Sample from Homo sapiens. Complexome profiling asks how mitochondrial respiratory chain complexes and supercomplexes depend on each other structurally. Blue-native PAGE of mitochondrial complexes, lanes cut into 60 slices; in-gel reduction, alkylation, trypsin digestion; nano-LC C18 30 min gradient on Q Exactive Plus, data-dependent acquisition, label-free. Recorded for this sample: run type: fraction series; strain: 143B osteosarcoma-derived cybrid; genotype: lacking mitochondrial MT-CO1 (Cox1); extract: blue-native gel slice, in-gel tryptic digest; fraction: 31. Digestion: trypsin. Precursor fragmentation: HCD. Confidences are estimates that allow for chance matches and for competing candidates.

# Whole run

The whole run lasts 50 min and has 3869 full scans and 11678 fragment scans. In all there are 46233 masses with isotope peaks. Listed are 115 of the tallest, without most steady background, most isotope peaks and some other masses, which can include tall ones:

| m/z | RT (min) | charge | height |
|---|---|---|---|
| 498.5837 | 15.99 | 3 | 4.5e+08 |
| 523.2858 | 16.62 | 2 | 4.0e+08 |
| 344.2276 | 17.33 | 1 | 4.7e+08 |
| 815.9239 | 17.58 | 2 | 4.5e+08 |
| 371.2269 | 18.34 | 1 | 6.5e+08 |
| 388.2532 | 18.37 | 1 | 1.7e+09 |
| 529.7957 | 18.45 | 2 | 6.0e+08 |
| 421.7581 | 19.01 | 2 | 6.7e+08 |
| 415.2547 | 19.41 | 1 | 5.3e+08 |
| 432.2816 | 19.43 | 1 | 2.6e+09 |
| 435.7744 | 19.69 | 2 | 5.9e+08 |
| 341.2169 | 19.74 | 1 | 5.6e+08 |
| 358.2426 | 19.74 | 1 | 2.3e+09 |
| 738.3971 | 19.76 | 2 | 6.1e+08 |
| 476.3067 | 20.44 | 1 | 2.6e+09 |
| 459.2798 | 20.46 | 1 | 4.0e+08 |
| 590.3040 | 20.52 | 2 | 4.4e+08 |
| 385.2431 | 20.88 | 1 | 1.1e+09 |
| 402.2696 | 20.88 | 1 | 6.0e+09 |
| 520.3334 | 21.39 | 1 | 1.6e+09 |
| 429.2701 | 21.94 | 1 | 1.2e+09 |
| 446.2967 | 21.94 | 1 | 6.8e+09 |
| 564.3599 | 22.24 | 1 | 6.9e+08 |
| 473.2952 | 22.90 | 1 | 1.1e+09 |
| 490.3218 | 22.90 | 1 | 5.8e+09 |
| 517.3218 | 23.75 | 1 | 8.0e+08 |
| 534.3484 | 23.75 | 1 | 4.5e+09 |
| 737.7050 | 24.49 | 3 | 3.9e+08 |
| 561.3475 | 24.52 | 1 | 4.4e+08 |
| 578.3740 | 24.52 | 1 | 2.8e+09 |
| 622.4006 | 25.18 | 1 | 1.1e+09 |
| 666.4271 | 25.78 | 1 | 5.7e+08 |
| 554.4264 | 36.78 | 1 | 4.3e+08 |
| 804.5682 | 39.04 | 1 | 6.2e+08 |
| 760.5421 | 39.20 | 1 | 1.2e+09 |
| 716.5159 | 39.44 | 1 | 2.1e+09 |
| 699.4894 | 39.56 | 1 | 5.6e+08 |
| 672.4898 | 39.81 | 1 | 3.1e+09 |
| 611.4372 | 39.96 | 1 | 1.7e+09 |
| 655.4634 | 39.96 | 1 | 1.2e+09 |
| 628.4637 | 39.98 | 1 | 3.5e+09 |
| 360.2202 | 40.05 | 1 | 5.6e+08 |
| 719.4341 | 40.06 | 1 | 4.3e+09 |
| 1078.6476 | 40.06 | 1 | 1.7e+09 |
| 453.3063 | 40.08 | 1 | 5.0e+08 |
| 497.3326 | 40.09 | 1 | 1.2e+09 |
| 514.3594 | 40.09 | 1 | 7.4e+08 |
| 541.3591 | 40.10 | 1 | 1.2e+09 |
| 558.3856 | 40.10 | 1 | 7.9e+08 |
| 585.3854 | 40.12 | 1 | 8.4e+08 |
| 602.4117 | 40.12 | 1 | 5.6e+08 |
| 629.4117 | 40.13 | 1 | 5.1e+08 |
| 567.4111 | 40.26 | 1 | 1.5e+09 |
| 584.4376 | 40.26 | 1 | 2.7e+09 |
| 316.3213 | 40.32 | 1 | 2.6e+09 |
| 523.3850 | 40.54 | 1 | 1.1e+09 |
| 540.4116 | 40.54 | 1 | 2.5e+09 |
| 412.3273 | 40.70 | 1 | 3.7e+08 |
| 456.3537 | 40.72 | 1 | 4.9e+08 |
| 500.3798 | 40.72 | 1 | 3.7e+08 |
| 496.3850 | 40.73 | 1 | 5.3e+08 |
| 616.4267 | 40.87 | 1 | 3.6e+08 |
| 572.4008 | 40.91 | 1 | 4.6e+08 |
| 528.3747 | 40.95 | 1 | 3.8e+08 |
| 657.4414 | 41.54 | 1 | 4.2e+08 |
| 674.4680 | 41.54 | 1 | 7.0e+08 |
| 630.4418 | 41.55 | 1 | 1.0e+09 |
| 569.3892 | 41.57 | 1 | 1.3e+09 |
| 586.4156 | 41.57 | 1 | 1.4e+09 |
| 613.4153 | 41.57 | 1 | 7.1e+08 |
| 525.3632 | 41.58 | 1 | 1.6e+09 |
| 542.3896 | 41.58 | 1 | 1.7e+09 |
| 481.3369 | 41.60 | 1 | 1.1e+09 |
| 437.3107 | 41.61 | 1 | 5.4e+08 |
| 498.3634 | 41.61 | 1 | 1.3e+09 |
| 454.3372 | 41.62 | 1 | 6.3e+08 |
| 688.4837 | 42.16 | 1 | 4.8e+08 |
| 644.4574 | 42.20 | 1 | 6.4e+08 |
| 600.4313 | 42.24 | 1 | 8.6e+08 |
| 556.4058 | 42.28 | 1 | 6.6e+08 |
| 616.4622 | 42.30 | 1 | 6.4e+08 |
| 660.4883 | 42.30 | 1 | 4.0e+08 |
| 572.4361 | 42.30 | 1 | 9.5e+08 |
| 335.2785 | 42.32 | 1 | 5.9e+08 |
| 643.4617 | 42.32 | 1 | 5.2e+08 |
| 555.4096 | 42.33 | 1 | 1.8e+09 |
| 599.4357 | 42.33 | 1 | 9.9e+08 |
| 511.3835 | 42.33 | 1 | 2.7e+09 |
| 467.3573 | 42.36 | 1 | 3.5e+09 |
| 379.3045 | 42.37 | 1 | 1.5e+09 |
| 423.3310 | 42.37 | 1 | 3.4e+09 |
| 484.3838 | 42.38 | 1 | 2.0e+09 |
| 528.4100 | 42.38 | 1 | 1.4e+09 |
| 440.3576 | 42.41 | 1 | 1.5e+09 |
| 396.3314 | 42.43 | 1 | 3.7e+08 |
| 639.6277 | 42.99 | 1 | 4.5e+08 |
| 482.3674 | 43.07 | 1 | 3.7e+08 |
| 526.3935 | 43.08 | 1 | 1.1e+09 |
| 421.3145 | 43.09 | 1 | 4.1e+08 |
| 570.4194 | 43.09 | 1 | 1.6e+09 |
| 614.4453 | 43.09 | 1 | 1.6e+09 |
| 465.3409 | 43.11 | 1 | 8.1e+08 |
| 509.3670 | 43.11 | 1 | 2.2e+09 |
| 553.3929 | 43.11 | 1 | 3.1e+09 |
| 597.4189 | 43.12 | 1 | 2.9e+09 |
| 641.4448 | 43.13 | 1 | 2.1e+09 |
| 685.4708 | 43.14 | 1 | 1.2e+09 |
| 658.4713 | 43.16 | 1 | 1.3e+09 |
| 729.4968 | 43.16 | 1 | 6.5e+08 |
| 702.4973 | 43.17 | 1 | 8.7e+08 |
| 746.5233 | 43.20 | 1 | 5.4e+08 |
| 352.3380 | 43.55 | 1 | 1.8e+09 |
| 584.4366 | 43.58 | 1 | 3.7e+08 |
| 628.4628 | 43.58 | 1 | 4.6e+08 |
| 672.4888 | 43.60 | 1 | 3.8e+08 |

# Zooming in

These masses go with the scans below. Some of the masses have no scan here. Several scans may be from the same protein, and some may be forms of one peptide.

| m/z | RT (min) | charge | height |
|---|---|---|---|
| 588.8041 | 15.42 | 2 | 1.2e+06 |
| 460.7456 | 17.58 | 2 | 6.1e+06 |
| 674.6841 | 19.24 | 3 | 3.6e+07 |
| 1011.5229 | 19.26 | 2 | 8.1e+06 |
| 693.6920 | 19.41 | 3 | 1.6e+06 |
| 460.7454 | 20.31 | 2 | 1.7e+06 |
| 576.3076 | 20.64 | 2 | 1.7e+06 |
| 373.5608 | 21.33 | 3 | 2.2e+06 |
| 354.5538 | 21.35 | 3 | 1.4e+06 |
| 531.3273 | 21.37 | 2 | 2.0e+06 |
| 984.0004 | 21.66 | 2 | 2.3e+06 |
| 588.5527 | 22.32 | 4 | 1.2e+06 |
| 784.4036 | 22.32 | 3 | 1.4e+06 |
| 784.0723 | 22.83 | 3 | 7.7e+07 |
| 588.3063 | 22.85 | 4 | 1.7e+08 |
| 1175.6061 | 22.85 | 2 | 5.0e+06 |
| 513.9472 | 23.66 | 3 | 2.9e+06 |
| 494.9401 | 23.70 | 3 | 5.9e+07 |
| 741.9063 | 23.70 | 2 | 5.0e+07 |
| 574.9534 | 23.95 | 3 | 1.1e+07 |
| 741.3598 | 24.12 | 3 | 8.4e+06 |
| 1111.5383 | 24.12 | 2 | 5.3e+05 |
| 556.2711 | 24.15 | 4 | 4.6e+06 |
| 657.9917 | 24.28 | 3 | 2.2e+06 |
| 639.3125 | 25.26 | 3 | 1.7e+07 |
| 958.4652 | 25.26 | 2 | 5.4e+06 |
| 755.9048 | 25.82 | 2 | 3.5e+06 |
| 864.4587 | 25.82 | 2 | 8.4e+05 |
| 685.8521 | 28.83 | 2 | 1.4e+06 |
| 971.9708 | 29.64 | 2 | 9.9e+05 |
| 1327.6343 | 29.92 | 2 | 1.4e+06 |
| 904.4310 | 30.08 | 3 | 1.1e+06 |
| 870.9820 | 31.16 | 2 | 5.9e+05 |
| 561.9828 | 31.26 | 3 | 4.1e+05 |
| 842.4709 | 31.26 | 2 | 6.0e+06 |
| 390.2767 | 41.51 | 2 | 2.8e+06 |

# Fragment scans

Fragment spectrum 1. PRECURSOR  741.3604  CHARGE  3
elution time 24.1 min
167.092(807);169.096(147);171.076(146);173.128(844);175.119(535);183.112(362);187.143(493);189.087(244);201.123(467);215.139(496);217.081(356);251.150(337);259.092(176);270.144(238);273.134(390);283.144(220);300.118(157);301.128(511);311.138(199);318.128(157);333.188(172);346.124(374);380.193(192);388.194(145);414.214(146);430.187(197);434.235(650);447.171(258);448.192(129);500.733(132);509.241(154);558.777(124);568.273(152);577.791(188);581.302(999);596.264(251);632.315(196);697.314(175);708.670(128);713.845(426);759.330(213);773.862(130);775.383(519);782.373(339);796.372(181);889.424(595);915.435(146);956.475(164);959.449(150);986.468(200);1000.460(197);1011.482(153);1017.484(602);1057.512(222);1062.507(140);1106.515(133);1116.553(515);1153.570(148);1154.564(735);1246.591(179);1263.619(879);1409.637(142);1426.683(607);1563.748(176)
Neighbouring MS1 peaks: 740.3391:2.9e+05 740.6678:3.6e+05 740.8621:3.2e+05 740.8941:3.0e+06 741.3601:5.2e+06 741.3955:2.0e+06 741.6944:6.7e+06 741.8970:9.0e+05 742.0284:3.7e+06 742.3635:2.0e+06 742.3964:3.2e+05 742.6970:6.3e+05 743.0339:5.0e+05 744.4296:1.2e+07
Peak labels: 171.076 [internal TS-H2O], 173.128 [a2], 175.119 [y1], 183.112 [b2-H2O], 189.087 [internal TS], 201.123 [b2], 217.081 [internal SE], 251.150 [internal LH], 259.092 [internal EE], 270.144 [b3-H2O], 273.134 [internal HY-CO], 283.144 [internal YF-CO], 300.118 [internal TSE-H2O], 301.128 [internal HY], 311.138 [internal YF], 318.128 [internal TSE], 333.188 [y3], 346.124 [internal SEE], 380.193 [internal ELH], 388.194 [y6++], 414.214 [internal LHY], 434.235 [y4], 447.171 [internal TSEE], 500.733 [y8-NH3++], 509.241 [y8++], 558.777 [y9++], 581.302 [y5], 632.315 [y10++], 713.845 [y11++], 773.862 [y12-NH3++], 775.383 [y6], 782.373 [y12++], 889.424 [y7], 959.449 [b8], 1000.460 [y8-NH3], 1011.482 [y16++], 1017.484 [y8], 1106.515 [b9], 1116.553 [y9], 1246.591 [y10-NH3], 1263.619 [y10], 1426.683 [y11], 1563.748 [y12]
Peptide candidates:
- VTSEELHYFVQNH[Carbamidomethyl]FTSAR 90%
Source protein: Cytochrome b-c1 complex subunit 2, mitochondrial (UQCRC2, P22695)

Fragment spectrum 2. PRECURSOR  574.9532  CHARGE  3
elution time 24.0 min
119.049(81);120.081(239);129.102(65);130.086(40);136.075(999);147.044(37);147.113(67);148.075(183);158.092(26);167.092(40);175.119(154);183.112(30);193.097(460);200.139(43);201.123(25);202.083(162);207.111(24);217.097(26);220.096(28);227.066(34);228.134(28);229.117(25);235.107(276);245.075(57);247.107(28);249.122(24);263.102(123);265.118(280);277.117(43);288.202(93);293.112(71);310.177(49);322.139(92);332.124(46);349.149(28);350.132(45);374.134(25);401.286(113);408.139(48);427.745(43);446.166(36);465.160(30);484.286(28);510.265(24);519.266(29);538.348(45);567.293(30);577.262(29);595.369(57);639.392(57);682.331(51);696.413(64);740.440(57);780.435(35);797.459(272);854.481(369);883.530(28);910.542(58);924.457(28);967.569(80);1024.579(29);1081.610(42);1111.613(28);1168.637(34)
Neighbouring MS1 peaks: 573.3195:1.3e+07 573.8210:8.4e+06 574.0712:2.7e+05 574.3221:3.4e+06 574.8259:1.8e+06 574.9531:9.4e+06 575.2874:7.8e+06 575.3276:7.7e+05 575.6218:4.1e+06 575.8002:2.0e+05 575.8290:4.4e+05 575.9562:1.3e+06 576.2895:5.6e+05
Peak labels: 120.081 [F immonium], 136.075 [Y immonium], 158.092 [y1-NH3], 175.119 [y1], 200.139 [internal NL-CO], 202.083 [internal SN], 207.111 [internal FS-CO], 217.097 [internal FS-H2O], 227.066 [internal ED-H2O], 228.134 [internal NL], 235.107 [internal FS], 245.075 [internal ED], 263.102 [internal DF], 265.118 [a2], 288.202 [y2], 293.112 [b2], 332.124 [internal DFS-H2O], 349.149 [internal FSN], 350.132 [internal DFS], 401.286 [y3], 408.139 [b3], 427.745 [y7++], 484.286 [y8++], 510.265 [internal TTH[Carbamidomethyl]L], 595.369 [y4], 696.413 [y5], 780.435 [y6-NH3], 797.459 [y6], 854.481 [y7], 967.569 [y8], 1081.610 [y9], 1168.637 [y10]
Peptide candidates:
- YEDFSNLGTTH[Carbamidomethyl]LLR 70%
- another sequence or form 30%
Source protein: Cytochrome b-c1 complex subunit 2, mitochondrial (UQCRC2, P22695), if the peptide is right

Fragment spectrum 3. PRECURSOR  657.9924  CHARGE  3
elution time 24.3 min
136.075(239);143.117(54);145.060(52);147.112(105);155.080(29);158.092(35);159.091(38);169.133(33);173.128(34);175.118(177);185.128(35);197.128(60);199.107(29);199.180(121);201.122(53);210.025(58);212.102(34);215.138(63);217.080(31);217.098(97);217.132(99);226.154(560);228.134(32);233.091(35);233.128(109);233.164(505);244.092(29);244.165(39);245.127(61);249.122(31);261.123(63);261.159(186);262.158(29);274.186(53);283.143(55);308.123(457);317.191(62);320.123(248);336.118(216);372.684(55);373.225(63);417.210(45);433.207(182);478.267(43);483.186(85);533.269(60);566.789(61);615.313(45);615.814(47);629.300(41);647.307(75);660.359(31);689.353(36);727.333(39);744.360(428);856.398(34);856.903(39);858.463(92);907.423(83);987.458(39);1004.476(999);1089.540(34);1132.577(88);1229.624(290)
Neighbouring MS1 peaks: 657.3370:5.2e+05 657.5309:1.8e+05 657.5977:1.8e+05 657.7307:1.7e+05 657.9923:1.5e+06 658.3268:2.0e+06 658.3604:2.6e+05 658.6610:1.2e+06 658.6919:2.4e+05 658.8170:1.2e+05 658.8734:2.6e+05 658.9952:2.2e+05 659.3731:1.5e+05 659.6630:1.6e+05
Peak labels: 136.075 [Y immonium], 158.092 [y1-NH3], 175.118 [y1], 212.102 [internal PN], 217.080 [internal SE], 217.132 [internal FP-CO], 226.154 [internal PK], 233.128 [internal PY-CO], 233.164 [a2], 245.127 [internal FP], 261.123 [internal PY], 261.159 [b2], 308.123 [internal D[Carbamidomethyl]Y-CO], 317.191 [y3], 320.123 [internal FD[Carbamidomethyl]], 336.118 [internal D[Carbamidomethyl]Y], 372.684 [y7++], 373.225 [internal FPK], 433.207 [b3], 483.186 [internal FD[Carbamidomethyl]Y], 533.269 [y5], 566.789 [y10++], 615.313 [y11++], 615.814 [y11++ isotope], 629.300 [y6-H2O], 647.307 [y6], 727.333 [y7-NH3], 744.360 [y7], 856.398 [y14++], 856.903 [y14++ isotope], 907.423 [y8], 987.458 [y9-NH3], 1004.476 [y9], 1132.577 [y10], 1229.624 [y11]
Peptide candidates:
- LFD[Carbamidomethyl]YFPKPYPNSEAAR 85%
- another sequence or form 15%
Source protein: Cytochrome c1, heme protein, mitochondrial (CYC1, P08574)

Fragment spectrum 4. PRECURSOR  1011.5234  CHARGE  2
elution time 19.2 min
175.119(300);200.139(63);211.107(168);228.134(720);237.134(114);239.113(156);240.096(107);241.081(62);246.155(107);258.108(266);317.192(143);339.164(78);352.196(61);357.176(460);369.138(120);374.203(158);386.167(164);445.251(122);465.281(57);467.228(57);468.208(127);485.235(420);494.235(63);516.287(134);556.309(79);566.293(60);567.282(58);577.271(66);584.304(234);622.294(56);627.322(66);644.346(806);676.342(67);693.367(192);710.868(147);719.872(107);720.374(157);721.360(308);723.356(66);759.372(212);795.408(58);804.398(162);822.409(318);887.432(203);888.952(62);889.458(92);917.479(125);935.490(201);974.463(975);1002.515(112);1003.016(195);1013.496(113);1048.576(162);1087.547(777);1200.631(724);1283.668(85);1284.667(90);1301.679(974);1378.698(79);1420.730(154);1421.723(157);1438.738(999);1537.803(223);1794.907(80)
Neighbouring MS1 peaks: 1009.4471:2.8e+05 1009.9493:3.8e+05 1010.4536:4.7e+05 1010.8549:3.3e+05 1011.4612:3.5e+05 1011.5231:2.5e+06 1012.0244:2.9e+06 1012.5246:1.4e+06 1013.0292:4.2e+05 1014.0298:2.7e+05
Peak labels: 175.119 [y1], 200.139 [a2], 211.107 [b2-NH3], 228.134 [b2], 237.134 [internal VH], 239.113 [internal HT], 240.096 [internal QE-H2O], 246.155 [y2], 258.108 [internal QE], 317.192 [y3], 339.164 [b3-H2O], 352.196 [internal HTL], 357.176 [b3], 386.167 [internal QEQ], 445.251 [y4], 465.281 [internal HTLL], 467.228 [b4-H2O], 468.208 [b4-NH3], 485.235 [b4], 494.235 [internal EQVH], 516.287 [y5], 556.309 [a5], 566.293 [b5-H2O], 567.282 [b5-NH3], 584.304 [b5], 627.322 [y6-NH3], 644.346 [y6], 693.367 [a6], 710.868 [y13-H2O++], 719.872 [y13++], 720.374 [y13++ isotope], 721.360 [b6], 759.372 [y7], 804.398 [b7-H2O], 822.409 [b7], 887.432 [y8], 888.952 [b16++], 889.458 [b16++ isotope], 917.479 [b8-H2O], 935.490 [b8], 974.463 [y9], 1002.515 [parent-H2O++], 1003.016 [parent-H2O++ isotope], 1048.576 [b9], 1087.547 [y10], 1200.631 [y11], 1283.668 [y12-H2O], 1284.667 [y12-H2O isotope], 1301.679 [y12], 1378.698 [b12], 1420.730 [y13-H2O], 1421.723 [y13-NH3], 1438.738 [y13], 1537.803 [y14], 1794.907 [y16]
Peptide candidates:
- VQEQVHTLLSQDQAQAAR 99%
Source protein: Cytoskeleton-associated protein 4 (CKAP4, Q07065)

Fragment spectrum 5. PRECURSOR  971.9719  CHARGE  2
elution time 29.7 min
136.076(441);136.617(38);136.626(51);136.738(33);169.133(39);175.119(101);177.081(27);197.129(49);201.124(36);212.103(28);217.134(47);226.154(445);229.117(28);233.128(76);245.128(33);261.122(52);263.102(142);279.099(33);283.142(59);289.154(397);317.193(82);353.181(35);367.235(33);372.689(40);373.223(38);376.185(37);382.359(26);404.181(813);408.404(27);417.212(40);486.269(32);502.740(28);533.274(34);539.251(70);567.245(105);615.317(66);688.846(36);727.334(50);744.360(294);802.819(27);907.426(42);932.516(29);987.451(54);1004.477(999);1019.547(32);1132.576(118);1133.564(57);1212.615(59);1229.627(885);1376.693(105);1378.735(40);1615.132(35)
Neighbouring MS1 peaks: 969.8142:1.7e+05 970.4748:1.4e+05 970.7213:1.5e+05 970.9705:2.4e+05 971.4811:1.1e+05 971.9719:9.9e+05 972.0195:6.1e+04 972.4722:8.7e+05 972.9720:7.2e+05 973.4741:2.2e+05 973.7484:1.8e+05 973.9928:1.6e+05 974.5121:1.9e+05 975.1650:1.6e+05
Against scan 3, this peptide measures about 29.03 Da lighter. Shared peaks include scan 3's y1, y3, y7, y8, y9, y10, y11 and y11++. Moved by the same mass: scan 3's b3 to 404.181.
Peak labels: 136.076 [Y immonium], 175.119 [y1], 212.103 [internal PN], 217.134 [internal FP-CO], 226.154 [internal PK], 233.128 [internal PY-CO], 245.128 [internal FP], 261.122 [internal PY], 263.102 [internal FD], 279.099 [internal DY], 289.154 [b2], 317.193 [y3], 373.223 [internal FPK], 376.185 [a3], 404.181 [b3], 486.269 [internal PKPY], 502.740 [y9++], 539.251 [a4], 567.245 [b4], 615.317 [y11++], 688.846 [y12++], 727.334 [y7-NH3], 744.360 [y7], 907.426 [y8], 987.451 [y9-NH3], 1004.477 [y9], 1132.576 [y10], 1229.627 [y11], 1376.693 [y12]
Peptide candidates:
- [Formyl]-LFDYFPKPYPNSEAAR 90%
Source protein: Cytochrome c1, heme protein, mitochondrial (CYC1, P08574)

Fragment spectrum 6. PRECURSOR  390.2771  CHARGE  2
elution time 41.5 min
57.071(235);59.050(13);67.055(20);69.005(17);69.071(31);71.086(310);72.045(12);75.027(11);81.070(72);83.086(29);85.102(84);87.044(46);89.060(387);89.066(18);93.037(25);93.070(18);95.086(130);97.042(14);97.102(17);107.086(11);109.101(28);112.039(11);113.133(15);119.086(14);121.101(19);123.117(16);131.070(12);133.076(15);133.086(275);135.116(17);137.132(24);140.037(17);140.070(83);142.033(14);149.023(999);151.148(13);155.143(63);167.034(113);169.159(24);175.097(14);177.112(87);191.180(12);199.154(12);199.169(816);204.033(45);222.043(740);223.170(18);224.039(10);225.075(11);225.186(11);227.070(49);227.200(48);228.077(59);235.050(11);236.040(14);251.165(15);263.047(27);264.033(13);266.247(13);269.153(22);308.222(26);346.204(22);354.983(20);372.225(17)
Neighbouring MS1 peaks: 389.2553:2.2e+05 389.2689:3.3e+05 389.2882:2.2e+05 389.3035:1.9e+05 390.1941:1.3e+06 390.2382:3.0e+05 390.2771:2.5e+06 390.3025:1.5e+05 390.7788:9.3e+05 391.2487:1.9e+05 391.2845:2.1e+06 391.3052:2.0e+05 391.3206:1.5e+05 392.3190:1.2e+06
Peak labels: -
Peptide candidates: no confident match

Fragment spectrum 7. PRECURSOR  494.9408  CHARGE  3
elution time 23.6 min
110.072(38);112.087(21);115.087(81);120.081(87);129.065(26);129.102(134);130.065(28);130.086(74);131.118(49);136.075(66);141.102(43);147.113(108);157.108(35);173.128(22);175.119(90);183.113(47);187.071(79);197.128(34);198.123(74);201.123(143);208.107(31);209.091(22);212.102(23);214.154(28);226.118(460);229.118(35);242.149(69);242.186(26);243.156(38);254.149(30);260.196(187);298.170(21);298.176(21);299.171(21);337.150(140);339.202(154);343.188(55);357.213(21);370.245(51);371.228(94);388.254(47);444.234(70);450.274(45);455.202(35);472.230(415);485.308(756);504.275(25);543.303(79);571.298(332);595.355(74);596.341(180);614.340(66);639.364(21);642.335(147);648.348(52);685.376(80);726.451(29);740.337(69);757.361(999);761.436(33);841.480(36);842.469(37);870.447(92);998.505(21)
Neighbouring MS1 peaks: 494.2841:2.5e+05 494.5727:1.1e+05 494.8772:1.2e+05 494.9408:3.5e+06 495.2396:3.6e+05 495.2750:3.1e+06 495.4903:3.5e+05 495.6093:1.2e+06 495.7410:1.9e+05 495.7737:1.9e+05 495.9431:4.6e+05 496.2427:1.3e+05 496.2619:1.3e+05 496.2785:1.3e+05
Peak labels: 112.087 [R-NH3 immonium], 129.102 [y1-H2O], 130.086 [y1-NH3], 147.113 [y1], 187.071 [internal AD], 198.123 [internal QP-CO], 201.123 [internal EV-CO], 214.154 [internal LQ-CO], 226.118 [internal QP], 229.118 [internal EV], 242.149 [internal LQ], 242.186 [y2-H2O], 243.156 [y4++], 260.196 [y2], 339.202 [internal LQP], 343.188 [b2], 370.245 [y3-H2O], 371.228 [y3-NH3], 388.254 [y3], 444.234 [a3], 455.202 [b3-NH3], 472.230 [b3], 485.308 [y4], 543.303 [a4], 571.298 [b4], 596.341 [y5-NH3], 614.340 [a5], 642.335 [b5], 726.451 [y6], 740.337 [b6-NH3], 757.361 [b6], 841.480 [y7], 870.447 [b7], 998.505 [b8]
Peptide candidates:
- RWEVADLQPQLK 99%
Source protein: Cytochrome b-c1 complex subunit 2, mitochondrial (UQCRC2, P22695)

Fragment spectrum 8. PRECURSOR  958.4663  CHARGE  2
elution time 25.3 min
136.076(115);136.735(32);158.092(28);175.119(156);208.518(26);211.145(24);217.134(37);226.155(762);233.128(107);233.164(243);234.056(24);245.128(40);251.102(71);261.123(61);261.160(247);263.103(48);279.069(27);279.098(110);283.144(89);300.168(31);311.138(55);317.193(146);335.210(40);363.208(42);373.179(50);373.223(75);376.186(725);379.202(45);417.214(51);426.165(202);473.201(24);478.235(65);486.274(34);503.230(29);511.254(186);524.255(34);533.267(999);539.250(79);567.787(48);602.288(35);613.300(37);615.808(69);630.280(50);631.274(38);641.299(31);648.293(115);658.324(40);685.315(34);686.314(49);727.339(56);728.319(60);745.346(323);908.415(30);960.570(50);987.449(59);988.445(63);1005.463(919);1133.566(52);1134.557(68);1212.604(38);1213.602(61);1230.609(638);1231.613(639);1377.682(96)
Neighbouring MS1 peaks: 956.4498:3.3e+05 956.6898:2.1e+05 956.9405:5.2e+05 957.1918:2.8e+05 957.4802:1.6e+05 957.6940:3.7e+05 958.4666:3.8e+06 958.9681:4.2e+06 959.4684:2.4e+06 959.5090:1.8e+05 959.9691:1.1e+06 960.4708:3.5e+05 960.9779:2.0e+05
Against scan 3, the neutral mass is about 56.04 Da lighter. The peaks in common include scan 3's b2, y1, y3 and y5.
Peak labels: 136.076 [Y immonium], 158.092 [y1-NH3], 175.119 [y1], 217.134 [internal FP-CO], 226.155 [internal PK], 233.128 [internal PY-CO], 233.164 [a2], 245.128 [internal FP], 251.102 [internal DY-CO], 261.123 [internal PY], 261.160 [b2], 263.103 [internal FD], 279.098 [internal DY], 283.144 [internal YF-CO], 300.168 [y3-NH3], 311.138 [internal YF], 317.193 [y3], 373.223 [internal FPK], 376.186 [b3], 426.165 [internal FDY], 473.201 [internal PYPN[Deamidated]], 486.274 [internal PKPY], 503.230 [y9++], 511.254 [a4], 533.267 [y5], 539.250 [b4], 615.808 [y11++], 630.280 [y6-H2O], 648.293 [y6], 658.324 [a5], 686.314 [b5], 727.339 [y7-H2O], 728.319 [y7-NH3], 745.346 [y7], 908.415 [y8], 987.449 [y9-H2O], 988.445 [y9-NH3], 1005.463 [y9], 1133.566 [y10], 1212.604 [y11-H2O], 1230.609 [y11], 1231.613 [y11 isotope], 1377.682 [y12]
Peptide candidates:
- LFDYFPKPYPN[Deamidated]SEAAR 99%
Source protein: Cytochrome c1, heme protein, mitochondrial (CYC1, P08574)

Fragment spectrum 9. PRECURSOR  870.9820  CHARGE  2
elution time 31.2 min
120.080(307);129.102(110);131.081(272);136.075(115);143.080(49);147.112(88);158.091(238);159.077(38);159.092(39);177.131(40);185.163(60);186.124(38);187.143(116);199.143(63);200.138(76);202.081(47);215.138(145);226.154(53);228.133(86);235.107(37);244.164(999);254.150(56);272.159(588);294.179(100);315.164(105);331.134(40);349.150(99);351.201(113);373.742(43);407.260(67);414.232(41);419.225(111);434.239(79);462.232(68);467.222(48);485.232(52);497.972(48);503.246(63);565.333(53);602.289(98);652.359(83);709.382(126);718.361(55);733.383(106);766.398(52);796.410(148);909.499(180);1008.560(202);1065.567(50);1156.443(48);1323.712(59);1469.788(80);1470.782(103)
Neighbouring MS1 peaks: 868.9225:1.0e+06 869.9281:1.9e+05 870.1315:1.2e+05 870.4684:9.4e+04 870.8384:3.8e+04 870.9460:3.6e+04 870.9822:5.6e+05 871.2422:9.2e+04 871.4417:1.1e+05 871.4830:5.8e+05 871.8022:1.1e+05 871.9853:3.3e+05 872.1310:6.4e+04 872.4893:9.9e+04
Peak labels: 120.080 [F immonium], 129.102 [y1-H2O], 131.081 [a1], 147.112 [y1], 159.077 [b1], 187.143 [internal TL-CO], 200.138 [internal NI-CO], 202.081 [internal SN], 215.138 [internal TL], 228.133 [internal NI], 235.107 [internal FS], 244.164 [a2], 254.150 [b2-H2O], 272.159 [b2], 294.179 [y2], 315.164 [internal SNI], 349.150 [internal FSN], 407.260 [y3], 414.232 [internal SNIV], 419.225 [b3], 462.232 [internal LFSN], 602.289 [b5-H2O], 652.359 [y6], 709.382 [y7], 733.383 [b6], 796.410 [y8], 909.499 [y9], 1008.560 [y10], 1469.788 [y14], 1470.782 [y14 isotope]
Peptide candidates:
- [Carbamidomethyl]-TLFSNIVLSGGSTLFK 90%
Source protein: Alpha-centractin (ACTR1A, P61163)

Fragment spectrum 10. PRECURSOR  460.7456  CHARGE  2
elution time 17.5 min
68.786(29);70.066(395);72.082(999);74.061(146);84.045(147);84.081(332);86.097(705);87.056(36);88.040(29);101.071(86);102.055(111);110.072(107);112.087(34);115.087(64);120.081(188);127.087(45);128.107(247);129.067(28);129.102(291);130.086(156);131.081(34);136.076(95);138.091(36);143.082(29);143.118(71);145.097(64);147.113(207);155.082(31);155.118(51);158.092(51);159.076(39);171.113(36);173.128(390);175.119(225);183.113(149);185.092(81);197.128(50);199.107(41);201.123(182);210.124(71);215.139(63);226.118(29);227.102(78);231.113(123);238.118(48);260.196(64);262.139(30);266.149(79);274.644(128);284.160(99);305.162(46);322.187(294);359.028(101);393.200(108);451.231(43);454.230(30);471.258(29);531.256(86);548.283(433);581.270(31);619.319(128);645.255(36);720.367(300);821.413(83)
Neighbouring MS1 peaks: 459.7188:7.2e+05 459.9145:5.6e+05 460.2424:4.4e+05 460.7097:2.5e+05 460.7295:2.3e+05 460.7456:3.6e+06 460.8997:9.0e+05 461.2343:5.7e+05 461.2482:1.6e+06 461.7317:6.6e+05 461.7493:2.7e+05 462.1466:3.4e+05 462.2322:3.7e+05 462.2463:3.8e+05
Peak labels: 70.066 [P immonium], 72.082 [V immonium], 74.061 [T immonium], 84.045 [E-H2O immonium], 102.055 [E immonium], 112.087 [R-NH3 immonium], 120.081 [F immonium], 158.092 [y1-NH3], 173.128 [a2], 175.119 [y1], 183.113 [b2-H2O], 199.107 [internal PE-CO], 201.123 [b2], 227.102 [internal PE], 274.644 [y4++], 284.160 [b3-H2O], 305.162 [y2-NH3], 322.187 [y2], 451.231 [y3], 531.256 [y4-NH3], 548.283 [y4], 619.319 [y5], 720.367 [y6], 821.413 [y7]
Peptide candidates:
- VTTAPEFR 99%
Source protein: Cytochrome b-c1 complex subunit 2, mitochondrial (UQCRC2, P22695)

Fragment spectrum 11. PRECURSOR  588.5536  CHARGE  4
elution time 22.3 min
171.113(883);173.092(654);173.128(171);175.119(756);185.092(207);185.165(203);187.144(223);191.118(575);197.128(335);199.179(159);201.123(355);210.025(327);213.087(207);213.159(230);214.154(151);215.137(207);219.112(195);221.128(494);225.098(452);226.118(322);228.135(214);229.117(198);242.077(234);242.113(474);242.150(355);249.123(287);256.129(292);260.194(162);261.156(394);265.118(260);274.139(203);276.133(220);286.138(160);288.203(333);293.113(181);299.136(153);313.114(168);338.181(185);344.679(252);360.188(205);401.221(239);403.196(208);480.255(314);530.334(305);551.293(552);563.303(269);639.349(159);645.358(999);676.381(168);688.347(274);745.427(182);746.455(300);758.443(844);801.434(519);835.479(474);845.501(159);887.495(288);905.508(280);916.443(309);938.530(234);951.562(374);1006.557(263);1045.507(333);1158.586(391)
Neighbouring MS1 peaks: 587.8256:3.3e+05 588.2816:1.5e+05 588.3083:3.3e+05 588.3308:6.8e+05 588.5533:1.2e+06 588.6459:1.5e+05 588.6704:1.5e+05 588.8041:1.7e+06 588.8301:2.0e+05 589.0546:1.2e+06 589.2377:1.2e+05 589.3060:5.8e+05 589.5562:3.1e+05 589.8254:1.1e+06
Peak labels: 171.113 [b2], 175.119 [y1], 214.154 [a3], 242.150 [b3], 338.181 [y2], 344.679 [y6++], 401.221 [y7++], 480.255 [y4], 551.293 [y5], 676.381 [internal PQTHVI], 688.347 [y6], 801.434 [y7], 1045.507 [y9], 1158.586 [y10]
Peptide candidates:
- AVAFQNPQTHVIEN[Deamidated]LHAAAYR 98%
Source protein: Cytochrome b-c1 complex subunit 2, mitochondrial (UQCRC2, P22695)

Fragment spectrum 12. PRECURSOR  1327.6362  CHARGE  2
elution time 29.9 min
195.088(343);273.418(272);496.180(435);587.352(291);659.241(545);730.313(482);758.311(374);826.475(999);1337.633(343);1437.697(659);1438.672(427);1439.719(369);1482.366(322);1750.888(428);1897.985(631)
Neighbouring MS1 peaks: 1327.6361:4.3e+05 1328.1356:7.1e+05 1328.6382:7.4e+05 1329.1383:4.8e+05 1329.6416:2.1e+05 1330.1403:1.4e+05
Peak labels: 195.088 [b2], 496.180 [b5], 659.241 [b6], 730.313 [a7], 758.311 [b7], 826.475 [y8]
Peptide candidates:
- HGGEDYVFSLLTGYC[Carbamidomethyl]EPPTGVSLR 60%
- another sequence or form 40%
Source protein: Cytochrome c1, heme protein, mitochondrial (CYC1, P08574), if the peptide is right

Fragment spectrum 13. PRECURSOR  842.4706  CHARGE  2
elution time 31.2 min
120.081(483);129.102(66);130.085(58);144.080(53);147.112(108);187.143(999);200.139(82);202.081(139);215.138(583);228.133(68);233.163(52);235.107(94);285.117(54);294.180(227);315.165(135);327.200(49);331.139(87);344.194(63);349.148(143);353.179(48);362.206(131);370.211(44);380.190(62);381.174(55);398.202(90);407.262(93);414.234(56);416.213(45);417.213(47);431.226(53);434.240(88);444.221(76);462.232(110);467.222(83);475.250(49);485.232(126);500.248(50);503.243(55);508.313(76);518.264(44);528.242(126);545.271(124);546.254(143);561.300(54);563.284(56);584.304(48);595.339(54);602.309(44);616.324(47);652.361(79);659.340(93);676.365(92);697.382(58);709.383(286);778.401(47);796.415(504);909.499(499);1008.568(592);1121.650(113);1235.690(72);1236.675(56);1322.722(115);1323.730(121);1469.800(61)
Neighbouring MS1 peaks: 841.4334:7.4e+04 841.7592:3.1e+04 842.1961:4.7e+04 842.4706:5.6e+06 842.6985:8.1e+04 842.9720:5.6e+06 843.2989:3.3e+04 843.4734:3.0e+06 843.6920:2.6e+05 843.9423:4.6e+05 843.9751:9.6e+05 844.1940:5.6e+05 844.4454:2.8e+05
Against scan 9, the neutral mass is about 57.02 Da lighter. Recurring here: scan 9's y2, y3, y6, y7, y8, y9, y10 and y14. Shifted by that mass: that scan's b2 to 215.138, b3 to 362.206, b6 to 676.365.
Peak labels: 120.081 [F immonium], 129.102 [y1-H2O], 130.085 [y1-NH3], 147.112 [y1], 187.143 [a2], 200.139 [internal NI-CO], 202.081 [internal SN], 215.138 [b2], 228.133 [internal NI], 235.107 [internal FS], 294.180 [y2], 315.165 [internal SNI], 327.200 [internal NIV], 331.139 [internal FSN-H2O], 344.194 [b3-H2O], 349.148 [internal FSN], 362.206 [b3], 407.262 [y3], 414.234 [internal SNIV], 431.226 [b4-H2O], 462.232 [internal LFSN], 508.313 [y4], 545.271 [b5-H2O], 546.254 [b5-NH3], 563.284 [b5], 595.339 [y5], 652.361 [y6], 659.340 [b6-NH3], 676.365 [b6], 709.383 [y7], 778.401 [y8-H2O], 796.415 [y8], 909.499 [y9], 1008.568 [y10], 1121.650 [y11], 1235.690 [y12], 1322.722 [y13], 1323.730 [y13 isotope], 1469.800 [y14]
Peptide candidates:
- TLFSNIVLSGGSTLFK 99%
Source protein: Alpha-centractin (ACTR1A, P61163)

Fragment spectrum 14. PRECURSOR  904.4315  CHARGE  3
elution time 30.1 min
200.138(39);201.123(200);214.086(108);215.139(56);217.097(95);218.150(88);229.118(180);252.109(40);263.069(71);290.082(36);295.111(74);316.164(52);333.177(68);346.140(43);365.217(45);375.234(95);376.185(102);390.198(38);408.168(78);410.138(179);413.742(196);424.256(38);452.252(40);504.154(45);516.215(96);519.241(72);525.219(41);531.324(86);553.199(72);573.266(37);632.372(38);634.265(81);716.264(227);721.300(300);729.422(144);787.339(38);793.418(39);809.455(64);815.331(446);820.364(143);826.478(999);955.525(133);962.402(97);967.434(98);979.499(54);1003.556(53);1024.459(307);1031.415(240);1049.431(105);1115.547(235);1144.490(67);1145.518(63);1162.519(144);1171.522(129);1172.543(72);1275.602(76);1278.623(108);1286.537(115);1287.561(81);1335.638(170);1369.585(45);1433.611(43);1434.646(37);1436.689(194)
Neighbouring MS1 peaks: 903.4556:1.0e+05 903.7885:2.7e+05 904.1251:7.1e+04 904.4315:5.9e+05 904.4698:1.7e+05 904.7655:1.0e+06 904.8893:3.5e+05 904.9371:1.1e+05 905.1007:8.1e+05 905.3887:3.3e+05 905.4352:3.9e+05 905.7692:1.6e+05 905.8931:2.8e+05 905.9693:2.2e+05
Peak labels: 201.123 [internal SL], 215.139 [internal LT], 252.109 [b2], 290.082 [internal C[Carbamidomethyl]E], 365.217 [y7++], 375.234 [y3], 408.168 [b7++], 413.742 [y8++], 452.252 [internal PPTGV], 516.215 [b9-H2O++], 525.219 [b9++], 531.324 [y5], 553.199 [b5], 632.372 [y6], 716.264 [b6], 729.422 [y7], 787.339 [a7], 809.455 [y8-NH3], 815.331 [b7], 826.478 [y8], 955.525 [y9], 962.402 [b8], 1031.415 [b9-H2O], 1049.431 [b9], 1115.547 [y10], 1144.490 [b10-H2O], 1162.519 [b10], 1275.602 [b11], 1278.623 [y11], 1335.638 [y12], 1436.689 [y13]
Peptide candidates:
- H[Carbamidomethyl]GGEDYVFSLLTGYC[Carbamidomethyl]EPPTGVSLR 35%
- [Carbamidomethyl]-HGGEDYVFSLLTGYC[Carbamidomethyl]EPPTGVSLR 20%
- HGGED[Carbamidomethyl]YVFSLLTGYC[Carbamidomethyl]EPPTGVSLR 10%
- HGGE[Carbamidomethyl]DYVFSLLTGYC[Carbamidomethyl]EPPTGVSLR 5%
- another sequence or form 30%
The site of the modification is ambiguous.
Source protein: Cytochrome c1, heme protein, mitochondrial (CYC1, P08574), if the peptide is right

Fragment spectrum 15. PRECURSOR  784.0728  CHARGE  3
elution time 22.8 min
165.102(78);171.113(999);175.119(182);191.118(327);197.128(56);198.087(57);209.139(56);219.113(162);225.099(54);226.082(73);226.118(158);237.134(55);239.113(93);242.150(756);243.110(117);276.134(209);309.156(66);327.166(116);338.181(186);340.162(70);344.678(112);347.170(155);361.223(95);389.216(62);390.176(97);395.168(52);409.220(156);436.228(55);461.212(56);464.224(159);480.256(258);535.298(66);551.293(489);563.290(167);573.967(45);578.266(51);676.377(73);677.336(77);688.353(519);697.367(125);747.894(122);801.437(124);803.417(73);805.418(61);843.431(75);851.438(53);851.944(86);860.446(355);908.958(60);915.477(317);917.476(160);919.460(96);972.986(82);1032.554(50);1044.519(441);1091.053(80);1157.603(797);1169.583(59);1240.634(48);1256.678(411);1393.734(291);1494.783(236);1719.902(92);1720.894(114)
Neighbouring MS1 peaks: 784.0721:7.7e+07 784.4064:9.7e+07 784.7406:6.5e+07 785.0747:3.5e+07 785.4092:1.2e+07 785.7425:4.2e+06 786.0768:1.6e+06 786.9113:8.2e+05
Relative to scan 11, the neutral mass is about 0.99 Da lighter. The peaks in common include that scan's b3, y1, y2, y4, y5, y6, y6++ and y7. Moved by the same mass: scan 11's y9 to 1044.519, y10 to 1157.603.
Peak labels: 171.113 [b2], 175.119 [y1], 191.118 [internal AF-CO], 209.139 [internal HV-CO], 219.113 [internal AF], 226.118 [internal PQ], 237.134 [internal HV], 239.113 [internal TH], 242.150 [b3], 243.110 [internal QN], 276.134 [internal FQ], 309.156 [internal PQT-H2O], 327.166 [internal PQT], 338.181 [y2], 340.162 [internal QNP], 344.678 [y6++], 347.170 [internal AFQ], 361.223 [a4], 389.216 [b4], 390.176 [internal FQN], 409.220 [y3], 436.228 [internal NLHA], 461.212 [internal AFQN], 464.224 [internal PQTH], 480.256 [y4], 551.293 [y5], 563.290 [internal PQTHV], 676.377 [internal PQTHVI], 688.353 [y6], 697.367 [y12++], 747.894 [y13++], 801.437 [y7], 803.417 [y14-NH3++], 851.438 [y15-H2O++], 851.944 [y15-NH3++], 860.446 [y15++], 908.958 [y16-NH3++], 915.477 [y8], 917.476 [y16++], 972.986 [y17-NH3++], 1044.519 [y9], 1157.603 [y10], 1256.678 [y11], 1393.734 [y12], 1494.783 [y13], 1719.902 [y15], 1720.894 [y15 isotope]
Peptide candidates:
- AVAFQNPQTHVIENLHAAAYR 99%
Source protein: Cytochrome b-c1 complex subunit 2, mitochondrial (UQCRC2, P22695)

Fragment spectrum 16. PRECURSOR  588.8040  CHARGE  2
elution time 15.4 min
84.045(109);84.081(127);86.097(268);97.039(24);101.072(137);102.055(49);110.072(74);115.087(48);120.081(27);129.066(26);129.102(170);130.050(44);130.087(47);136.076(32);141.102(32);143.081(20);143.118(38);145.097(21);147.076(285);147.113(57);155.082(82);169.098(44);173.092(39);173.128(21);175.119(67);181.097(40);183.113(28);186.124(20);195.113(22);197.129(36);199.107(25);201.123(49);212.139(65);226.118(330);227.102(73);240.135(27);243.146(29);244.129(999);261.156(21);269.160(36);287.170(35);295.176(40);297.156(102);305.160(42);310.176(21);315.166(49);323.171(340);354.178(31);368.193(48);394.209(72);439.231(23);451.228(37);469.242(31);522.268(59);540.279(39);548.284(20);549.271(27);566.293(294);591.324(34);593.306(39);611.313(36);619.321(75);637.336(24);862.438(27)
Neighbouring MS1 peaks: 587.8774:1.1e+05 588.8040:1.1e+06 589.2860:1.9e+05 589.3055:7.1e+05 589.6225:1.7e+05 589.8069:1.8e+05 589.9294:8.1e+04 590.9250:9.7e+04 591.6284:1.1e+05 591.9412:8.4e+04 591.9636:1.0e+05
Peak labels: 84.045 [Q-NH3 immonium], 101.072 [Q immonium], 115.087 [internal AA-CO], 129.066 [y1-H2O], 130.050 [y1-NH3], 141.102 [internal AP-CO], 143.081 [internal AA], 145.097 [a2], 147.076 [y1], 155.082 [b2-H2O], 169.098 [internal AP], 173.092 [b2], 195.113 [internal PP], 226.118 [b3-H2O], 227.102 [y2-NH3], 240.135 [internal AAP], 244.129 [b3], 287.170 [a4], 297.156 [b4-H2O], 315.166 [b4], 323.171 [internal PPQ], 354.178 [y3-H2O], 394.209 [b5-H2O], 451.228 [y4-H2O], 469.242 [y4], 522.268 [b7-H2O], 540.279 [b7], 549.271 [y5-NH3], 566.293 [y5], 593.306 [b8-H2O], 611.313 [b8], 637.336 [y6], 862.438 [y9]
Peptide candidates:
- ATAAPAGAPPQPQ 99%
Source protein: Cytochrome b-c1 complex subunit 2, mitochondrial (UQCRC2, P22695)

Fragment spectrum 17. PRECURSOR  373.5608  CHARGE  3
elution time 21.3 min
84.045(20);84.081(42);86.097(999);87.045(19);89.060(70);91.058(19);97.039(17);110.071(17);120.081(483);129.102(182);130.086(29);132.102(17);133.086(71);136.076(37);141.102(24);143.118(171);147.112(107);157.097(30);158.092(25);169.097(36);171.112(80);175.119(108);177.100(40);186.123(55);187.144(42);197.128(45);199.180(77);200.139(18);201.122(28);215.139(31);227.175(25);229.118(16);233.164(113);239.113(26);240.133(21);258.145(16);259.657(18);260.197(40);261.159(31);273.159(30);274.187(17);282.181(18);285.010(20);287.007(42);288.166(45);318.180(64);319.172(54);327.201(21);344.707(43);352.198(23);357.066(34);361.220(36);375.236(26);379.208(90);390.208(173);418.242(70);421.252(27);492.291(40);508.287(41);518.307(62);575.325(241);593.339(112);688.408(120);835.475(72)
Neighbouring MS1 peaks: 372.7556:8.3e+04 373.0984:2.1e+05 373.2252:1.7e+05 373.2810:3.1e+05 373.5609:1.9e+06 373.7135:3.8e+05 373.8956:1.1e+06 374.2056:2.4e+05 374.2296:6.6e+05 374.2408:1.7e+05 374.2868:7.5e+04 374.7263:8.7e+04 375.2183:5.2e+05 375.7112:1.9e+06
Peak labels: 86.097 [L/I immonium], 120.081 [F immonium], 143.118 [a2], 158.092 [y1-NH3], 171.112 [b2], 175.119 [y1], 233.164 [internal LF-CO], 261.159 [internal LF], 288.166 [y5++], 318.180 [internal GLF], 319.172 [y3], 344.707 [y6++], 390.208 [y4], 418.242 [y7++], 575.325 [y5], 688.408 [y6], 835.475 [y7]
Peptide candidates:
- IGLFIK[Carbamidomethyl]AGSR 75%
- another sequence or form 25%
Source protein: Cytochrome b-c1 complex subunit 2, mitochondrial (UQCRC2, P22695), if the peptide is right

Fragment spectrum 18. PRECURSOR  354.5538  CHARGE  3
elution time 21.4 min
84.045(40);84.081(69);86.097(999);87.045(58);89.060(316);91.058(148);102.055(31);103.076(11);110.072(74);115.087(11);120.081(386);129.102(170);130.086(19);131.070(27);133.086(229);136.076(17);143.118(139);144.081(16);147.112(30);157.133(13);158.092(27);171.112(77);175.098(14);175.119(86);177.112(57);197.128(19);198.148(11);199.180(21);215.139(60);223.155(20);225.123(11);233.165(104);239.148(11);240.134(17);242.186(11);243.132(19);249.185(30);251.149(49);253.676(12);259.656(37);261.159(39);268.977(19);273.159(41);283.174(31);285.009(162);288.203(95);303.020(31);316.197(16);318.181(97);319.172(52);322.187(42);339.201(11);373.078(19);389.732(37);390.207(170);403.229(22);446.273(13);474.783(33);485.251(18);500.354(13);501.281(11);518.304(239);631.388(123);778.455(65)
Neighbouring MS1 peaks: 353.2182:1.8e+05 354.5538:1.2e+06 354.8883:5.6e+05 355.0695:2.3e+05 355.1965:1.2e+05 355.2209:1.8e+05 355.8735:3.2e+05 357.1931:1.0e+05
Peak labels: 84.081 [K-NH3 immonium], 86.097 [L/I immonium], 120.081 [F immonium], 143.118 [a2], 158.092 [y1-NH3], 171.112 [b2], 175.119 [y1], 233.165 [internal LF-CO], 242.186 [internal IK], 259.656 [y5++], 261.159 [internal LF], 316.197 [y6++], 318.181 [internal GLF], 319.172 [y3], 389.732 [y7++], 390.207 [y4], 446.273 [y8++], 474.783 [y9++], 501.281 [y5-NH3], 518.304 [y5], 631.388 [y6], 778.455 [y7]
Peptide candidates:
- IGLFIKAGSR 99%
Source protein: Cytochrome b-c1 complex subunit 2, mitochondrial (UQCRC2, P22695)

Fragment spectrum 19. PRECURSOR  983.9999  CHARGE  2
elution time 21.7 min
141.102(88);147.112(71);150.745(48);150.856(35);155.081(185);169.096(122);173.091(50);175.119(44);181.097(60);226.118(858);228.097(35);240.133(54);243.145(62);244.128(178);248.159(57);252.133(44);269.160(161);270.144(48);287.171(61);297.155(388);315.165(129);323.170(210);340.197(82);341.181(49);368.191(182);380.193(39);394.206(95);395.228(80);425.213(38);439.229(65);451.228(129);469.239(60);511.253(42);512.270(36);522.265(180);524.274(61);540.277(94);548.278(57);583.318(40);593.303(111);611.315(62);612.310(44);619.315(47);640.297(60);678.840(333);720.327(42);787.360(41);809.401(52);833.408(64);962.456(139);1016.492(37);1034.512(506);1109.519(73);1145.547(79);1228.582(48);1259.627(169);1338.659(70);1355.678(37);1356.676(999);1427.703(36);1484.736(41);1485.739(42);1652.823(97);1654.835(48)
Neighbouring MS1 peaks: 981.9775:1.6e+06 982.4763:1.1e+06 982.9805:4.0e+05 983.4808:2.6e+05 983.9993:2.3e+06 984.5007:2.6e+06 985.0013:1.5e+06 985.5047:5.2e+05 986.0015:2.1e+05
Relative to scan 16, this peptide measures about 790.39 Da heavier. The peaks in common include that scan's b2, b3, b4, b7 and b8. Shifted by that mass: that scan's y4 to 1259.627 (y10 here), y5 to 1356.676 (y11 here), y6 to 1427.703 (y12 here), y9 to 1652.823 (y15 here).
Peak labels: 141.102 [internal AP-CO], 147.112 [y1], 155.081 [b2-H2O], 169.096 [internal AP], 173.091 [b2], 226.118 [b3-H2O], 240.133 [internal AAP], 244.128 [b3], 248.159 [y2], 287.171 [a4], 297.155 [b4-H2O], 315.165 [b4], 323.170 [internal PPQ], 341.181 [internal TAAP], 394.206 [b5-H2O], 395.228 [y3], 451.228 [internal PQPQ], 511.253 [internal PQD[Carbamidomethyl]L], 522.265 [b7-H2O], 524.274 [y4], 540.277 [b7], 548.278 [internal PPQPQ], 583.318 [a8], 593.303 [b8-H2O], 611.315 [b8], 640.297 [internal PQD[Carbamidomethyl]LE], 678.840 [y11++], 720.327 [internal PPQPQD[Carbamidomethyl]], 787.360 [internal PQD[Carbamidomethyl]LEF], 809.401 [y6], 1034.512 [y8], 1145.547 [y9-NH3], 1259.627 [y10], 1338.659 [y11-H2O], 1356.676 [y11], 1427.703 [y12], 1484.736 [y13], 1485.739 [y13 isotope], 1652.823 [y15]
Peptide candidates:
- ATAAPAGAPPQPQD[Carbamidomethyl]LEFTK 70%
- another sequence or form 30%
Source protein: Cytochrome b-c1 complex subunit 2, mitochondrial (UQCRC2, P22695), if the peptide is right

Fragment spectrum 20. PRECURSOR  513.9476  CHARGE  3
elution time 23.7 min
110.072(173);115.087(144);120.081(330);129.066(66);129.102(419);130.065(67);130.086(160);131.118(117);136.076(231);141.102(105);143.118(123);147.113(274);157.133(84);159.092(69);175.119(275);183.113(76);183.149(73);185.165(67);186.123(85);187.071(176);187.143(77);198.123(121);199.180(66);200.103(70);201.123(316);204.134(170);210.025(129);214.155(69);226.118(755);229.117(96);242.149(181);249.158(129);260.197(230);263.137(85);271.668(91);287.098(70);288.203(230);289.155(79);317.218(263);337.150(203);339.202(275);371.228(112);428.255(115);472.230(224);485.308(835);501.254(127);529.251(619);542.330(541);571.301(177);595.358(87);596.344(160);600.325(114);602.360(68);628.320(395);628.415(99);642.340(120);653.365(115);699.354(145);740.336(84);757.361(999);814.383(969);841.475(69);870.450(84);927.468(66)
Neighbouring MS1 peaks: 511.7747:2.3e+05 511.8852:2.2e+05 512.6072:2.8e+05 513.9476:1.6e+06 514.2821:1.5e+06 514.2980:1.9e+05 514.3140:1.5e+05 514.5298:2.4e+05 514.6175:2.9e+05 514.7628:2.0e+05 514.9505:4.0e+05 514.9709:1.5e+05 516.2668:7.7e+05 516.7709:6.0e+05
Relative to scan 7, the neutral mass is about 57.02 Da heavier. Recurring here: scan 7's y1, y2, y4 and y7. Shifted by that mass: scan 7's b3 to 529.251, b4 to 628.320, b5 to 699.354, b6 to 814.383, b7 to 927.468.
Peak labels: 129.102 [y1-H2O], 130.086 [y1-NH3], 147.113 [y1], 159.092 [W immonium], 260.197 [y2], 339.202 [internal LQP], 371.228 [y3-NH3], 485.308 [y4], 501.254 [a3], 529.251 [b3], 596.344 [y5-NH3], 600.325 [a4], 628.320 [b4], 699.354 [b5], 814.383 [b6], 841.475 [y7], 927.468 [b7]
Peptide candidates:
- [Carbamidomethyl]-RWEVADLQPQLK 50%
- RWE[Carbamidomethyl]VADLQPQLK 20%
- another sequence or form 30%
The site of the modification is ambiguous.
Source protein: Cytochrome b-c1 complex subunit 2, mitochondrial (UQCRC2, P22695), if the peptide is right

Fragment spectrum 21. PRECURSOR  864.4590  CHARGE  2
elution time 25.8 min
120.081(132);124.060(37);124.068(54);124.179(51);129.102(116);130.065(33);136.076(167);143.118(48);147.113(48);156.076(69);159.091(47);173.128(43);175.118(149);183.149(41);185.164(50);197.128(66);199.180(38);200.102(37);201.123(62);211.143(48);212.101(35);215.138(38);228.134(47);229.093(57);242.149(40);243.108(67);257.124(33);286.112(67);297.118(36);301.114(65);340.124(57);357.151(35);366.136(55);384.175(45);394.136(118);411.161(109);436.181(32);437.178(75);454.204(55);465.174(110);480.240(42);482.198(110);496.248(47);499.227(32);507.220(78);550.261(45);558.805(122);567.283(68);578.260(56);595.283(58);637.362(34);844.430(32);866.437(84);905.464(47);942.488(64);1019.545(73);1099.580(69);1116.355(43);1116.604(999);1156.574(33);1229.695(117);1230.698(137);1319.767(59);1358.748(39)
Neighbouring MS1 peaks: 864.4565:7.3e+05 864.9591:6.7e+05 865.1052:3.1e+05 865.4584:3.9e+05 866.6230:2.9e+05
Peak labels: 136.076 [Y immonium], 173.128 [internal LS-CO], 175.118 [y1], 183.149 [internal LP-CO], 201.123 [internal LS], 211.143 [internal LP], 229.093 [internal NN], 242.149 [internal GAL], 243.108 [internal NGA], 257.124 [b3], 286.112 [internal NNG], 357.151 [internal ANNG], 411.161 [b5-NH3], 482.198 [b6-NH3], 499.227 [b6], 558.805 [y9++], 595.283 [b7-NH3], 637.362 [y5], 905.464 [y7-NH3], 1019.545 [y8], 1099.580 [y9-NH3], 1116.604 [y9], 1229.695 [y10], 1230.698 [y10 isotope]
Peptide candidates:
- AANNGALPPD[Carbamidomethyl]LSYIVR 35%
- another sequence or form 65%
Source protein: Cytochrome c1, heme protein, mitochondrial (CYC1, P08574), if the peptide is right

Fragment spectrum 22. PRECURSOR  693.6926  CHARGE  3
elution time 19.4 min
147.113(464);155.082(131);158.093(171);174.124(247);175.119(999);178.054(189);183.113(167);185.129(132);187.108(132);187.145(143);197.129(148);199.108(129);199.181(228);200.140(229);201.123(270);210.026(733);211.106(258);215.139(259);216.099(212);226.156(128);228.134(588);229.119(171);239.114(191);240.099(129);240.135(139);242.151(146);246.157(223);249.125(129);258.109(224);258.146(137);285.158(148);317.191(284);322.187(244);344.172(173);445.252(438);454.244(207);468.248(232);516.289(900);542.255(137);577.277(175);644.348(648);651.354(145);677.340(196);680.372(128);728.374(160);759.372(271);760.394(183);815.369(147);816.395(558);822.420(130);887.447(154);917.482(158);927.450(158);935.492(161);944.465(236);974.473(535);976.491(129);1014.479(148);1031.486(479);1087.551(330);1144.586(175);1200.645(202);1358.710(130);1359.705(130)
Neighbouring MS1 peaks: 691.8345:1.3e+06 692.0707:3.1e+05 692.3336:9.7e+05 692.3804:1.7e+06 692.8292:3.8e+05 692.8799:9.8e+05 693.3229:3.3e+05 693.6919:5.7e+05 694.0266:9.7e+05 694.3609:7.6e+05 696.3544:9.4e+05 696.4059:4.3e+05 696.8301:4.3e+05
Compared with scan 4, the neutral mass is about 57.02 Da heavier. Recurring here: that scan's b7, b8, y1, y2, y3, y4, y5 and y6. Shifted by that mass: scan 4's y7 to 816.395, y8 to 944.465, y9 to 1031.486, y10 to 1144.586, y12 to 1358.710.
Peak labels: 158.093 [y1-NH3], 175.119 [y1], 183.113 [internal LS-H2O], 187.145 [internal TL-CO], 197.129 [internal TL-H2O], 200.140 [a2], 201.123 [internal LS], 211.106 [b2-NH3], 215.139 [internal TL], 216.099 [internal SQ], 228.134 [b2], 239.114 [internal HT], 240.099 [internal QE-H2O], 246.157 [y2], 258.109 [internal QE], 317.191 [y3], 445.252 [y4], 468.248 [b8++], 516.289 [y5], 644.348 [y6], 816.395 [y7], 822.420 [b7], 917.482 [b8-H2O], 935.492 [b8], 944.465 [y8], 1031.486 [y9], 1144.586 [y10], 1358.710 [y12], 1359.705 [y12 isotope]
Peptide candidates:
- VQEQVHTLLSQD[Carbamidomethyl]QAQAAR 75%
- another sequence or form 25%
Source protein: Cytoskeleton-associated protein 4 (CKAP4, Q07065), if the peptide is right

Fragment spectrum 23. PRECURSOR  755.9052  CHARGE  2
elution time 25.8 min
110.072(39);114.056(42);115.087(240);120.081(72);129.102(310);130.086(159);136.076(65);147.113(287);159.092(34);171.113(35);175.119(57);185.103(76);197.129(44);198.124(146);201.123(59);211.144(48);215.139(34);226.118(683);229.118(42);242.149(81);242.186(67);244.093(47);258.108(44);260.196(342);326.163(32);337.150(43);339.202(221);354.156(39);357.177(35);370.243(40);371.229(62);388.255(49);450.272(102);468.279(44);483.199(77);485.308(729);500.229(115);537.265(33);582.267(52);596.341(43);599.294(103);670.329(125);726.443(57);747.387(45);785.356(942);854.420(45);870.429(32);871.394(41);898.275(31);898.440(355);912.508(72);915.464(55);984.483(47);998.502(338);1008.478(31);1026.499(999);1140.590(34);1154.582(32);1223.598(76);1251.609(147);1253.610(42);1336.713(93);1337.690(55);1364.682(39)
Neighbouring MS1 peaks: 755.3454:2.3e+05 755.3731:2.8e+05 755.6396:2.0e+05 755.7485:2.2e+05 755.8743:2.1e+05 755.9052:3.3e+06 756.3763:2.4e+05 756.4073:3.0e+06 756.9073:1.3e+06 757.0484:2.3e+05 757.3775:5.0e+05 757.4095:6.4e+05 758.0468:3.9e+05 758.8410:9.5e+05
Against scan 7, the neutral mass is about 28.00 Da heavier. Shared peaks include scan 7's y1, y2, y3, y4 and y6. Moved by the same mass: scan 7's b3 to 500.229, b4 to 599.294, b5 to 670.329, b6 to 785.356, b7 to 898.440.
Peak labels: 129.102 [y1-H2O], 130.086 [y1-NH3], 147.113 [y1], 159.092 [W immonium], 171.113 [internal VA], 185.103 [b1], 198.124 [internal QP-CO], 201.123 [internal EV-CO], 226.118 [internal QP], 229.118 [internal EV], 242.149 [internal LQ], 242.186 [y2-H2O], 260.196 [y2], 339.202 [internal LQP], 354.156 [b2-NH3], 357.177 [internal DLQ], 370.243 [y3-H2O], 371.229 [y3-NH3], 388.255 [y3], 468.279 [y4-NH3], 483.199 [b3-NH3], 485.308 [y4], 500.229 [b3], 582.267 [b4-NH3], 596.341 [y5-NH3], 599.294 [b4], 670.329 [b5], 726.443 [y6], 747.387 [parent-NH3++], 785.356 [b6], 898.440 [b7], 912.508 [y8], 998.502 [a8], 1026.499 [b8], 1251.609 [b10], 1364.682 [b11]
Peptide candidates:
- [Formyl]-RWEVADLQPQLK 90%
Source protein: Cytochrome b-c1 complex subunit 2, mitochondrial (UQCRC2, P22695)

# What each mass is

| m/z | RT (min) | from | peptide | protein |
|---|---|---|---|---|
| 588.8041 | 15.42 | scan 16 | ATAAPAGAPPQPQ | UQCRC2 |
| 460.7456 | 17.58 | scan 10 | VTTAPEFR | UQCRC2 |
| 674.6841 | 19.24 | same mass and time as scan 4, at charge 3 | VQEQVHTLLSQDQAQAAR | CKAP4 |
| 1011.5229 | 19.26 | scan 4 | VQEQVHTLLSQDQAQAAR | CKAP4 |
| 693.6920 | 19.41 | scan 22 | VQEQVHTLLSQD[Carbamidomethyl]QAQAAR (uncertain) | CKAP4, if the peptide is right |
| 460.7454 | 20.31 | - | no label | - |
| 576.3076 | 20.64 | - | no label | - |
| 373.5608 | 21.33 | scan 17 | IGLFIK[Carbamidomethyl]AGSR (uncertain) | UQCRC2, if the peptide is right |
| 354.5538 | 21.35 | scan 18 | IGLFIKAGSR | UQCRC2 |
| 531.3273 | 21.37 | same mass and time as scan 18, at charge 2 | IGLFIKAGSR | UQCRC2 |
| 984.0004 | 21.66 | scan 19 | ATAAPAGAPPQPQD[Carbamidomethyl]LEFTK (uncertain) | UQCRC2, if the peptide is right |
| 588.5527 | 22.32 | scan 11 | AVAFQNPQTHVIEN[Deamidated]LHAAAYR | UQCRC2 |
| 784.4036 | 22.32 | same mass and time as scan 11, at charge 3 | AVAFQNPQTHVIEN[Deamidated]LHAAAYR | UQCRC2 |
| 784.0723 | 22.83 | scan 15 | AVAFQNPQTHVIENLHAAAYR | UQCRC2 |
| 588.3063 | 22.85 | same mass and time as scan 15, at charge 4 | AVAFQNPQTHVIENLHAAAYR | UQCRC2 |
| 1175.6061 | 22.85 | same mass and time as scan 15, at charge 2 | AVAFQNPQTHVIENLHAAAYR | UQCRC2 |
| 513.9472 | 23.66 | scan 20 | [Carbamidomethyl]-RWEVADLQPQLK (uncertain) | UQCRC2, if the peptide is right |
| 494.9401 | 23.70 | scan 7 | RWEVADLQPQLK | UQCRC2 |
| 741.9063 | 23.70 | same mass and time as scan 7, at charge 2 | RWEVADLQPQLK | UQCRC2 |
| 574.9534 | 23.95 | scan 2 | YEDFSNLGTTH[Carbamidomethyl]LLR (uncertain) | UQCRC2, if the peptide is right |
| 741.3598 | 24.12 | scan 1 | VTSEELHYFVQNH[Carbamidomethyl]FTSAR | UQCRC2 |
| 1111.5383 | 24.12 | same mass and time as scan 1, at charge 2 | VTSEELHYFVQNH[Carbamidomethyl]FTSAR | UQCRC2 |
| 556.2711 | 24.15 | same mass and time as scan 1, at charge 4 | VTSEELHYFVQNH[Carbamidomethyl]FTSAR | UQCRC2 |
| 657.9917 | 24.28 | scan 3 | LFD[Carbamidomethyl]YFPKPYPNSEAAR | CYC1 |
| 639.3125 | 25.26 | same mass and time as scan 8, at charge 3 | LFDYFPKPYPN[Deamidated]SEAAR | CYC1 |
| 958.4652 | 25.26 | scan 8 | LFDYFPKPYPN[Deamidated]SEAAR | CYC1 |
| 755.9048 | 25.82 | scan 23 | [Formyl]-RWEVADLQPQLK | UQCRC2 |
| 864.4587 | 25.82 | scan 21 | AANNGALPPD[Carbamidomethyl]LSYIVR (only a guess) | CYC1, if the peptide is right |
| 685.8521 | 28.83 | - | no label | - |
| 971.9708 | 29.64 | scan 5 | [Formyl]-LFDYFPKPYPNSEAAR | CYC1 |
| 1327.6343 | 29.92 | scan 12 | HGGEDYVFSLLTGYC[Carbamidomethyl]EPPTGVSLR (uncertain) | CYC1, if the peptide is right |
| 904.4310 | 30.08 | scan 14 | H[Carbamidomethyl]GGEDYVFSLLTGYC[Carbamidomethyl]EPPTGVSLR (only a guess) | CYC1, if the peptide is right |
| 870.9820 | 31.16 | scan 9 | [Carbamidomethyl]-TLFSNIVLSGGSTLFK | ACTR1A |
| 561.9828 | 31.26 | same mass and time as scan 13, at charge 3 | TLFSNIVLSGGSTLFK | ACTR1A |
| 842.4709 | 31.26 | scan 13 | TLFSNIVLSGGSTLFK | ACTR1A |
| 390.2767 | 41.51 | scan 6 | no label | - |

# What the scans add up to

- Scans 1, 7, 10, 11, 15, 16, 18 and 23: 6 peptides of Cytochrome b-c1 complex subunit 2, mitochondrial (UQCRC2, P22695). These scans cover residues 24-36, 61-70, 140-159, 163-183 and 200-217 of its 453 residues. Scans 2, 17, 19 and 20 may belong here too.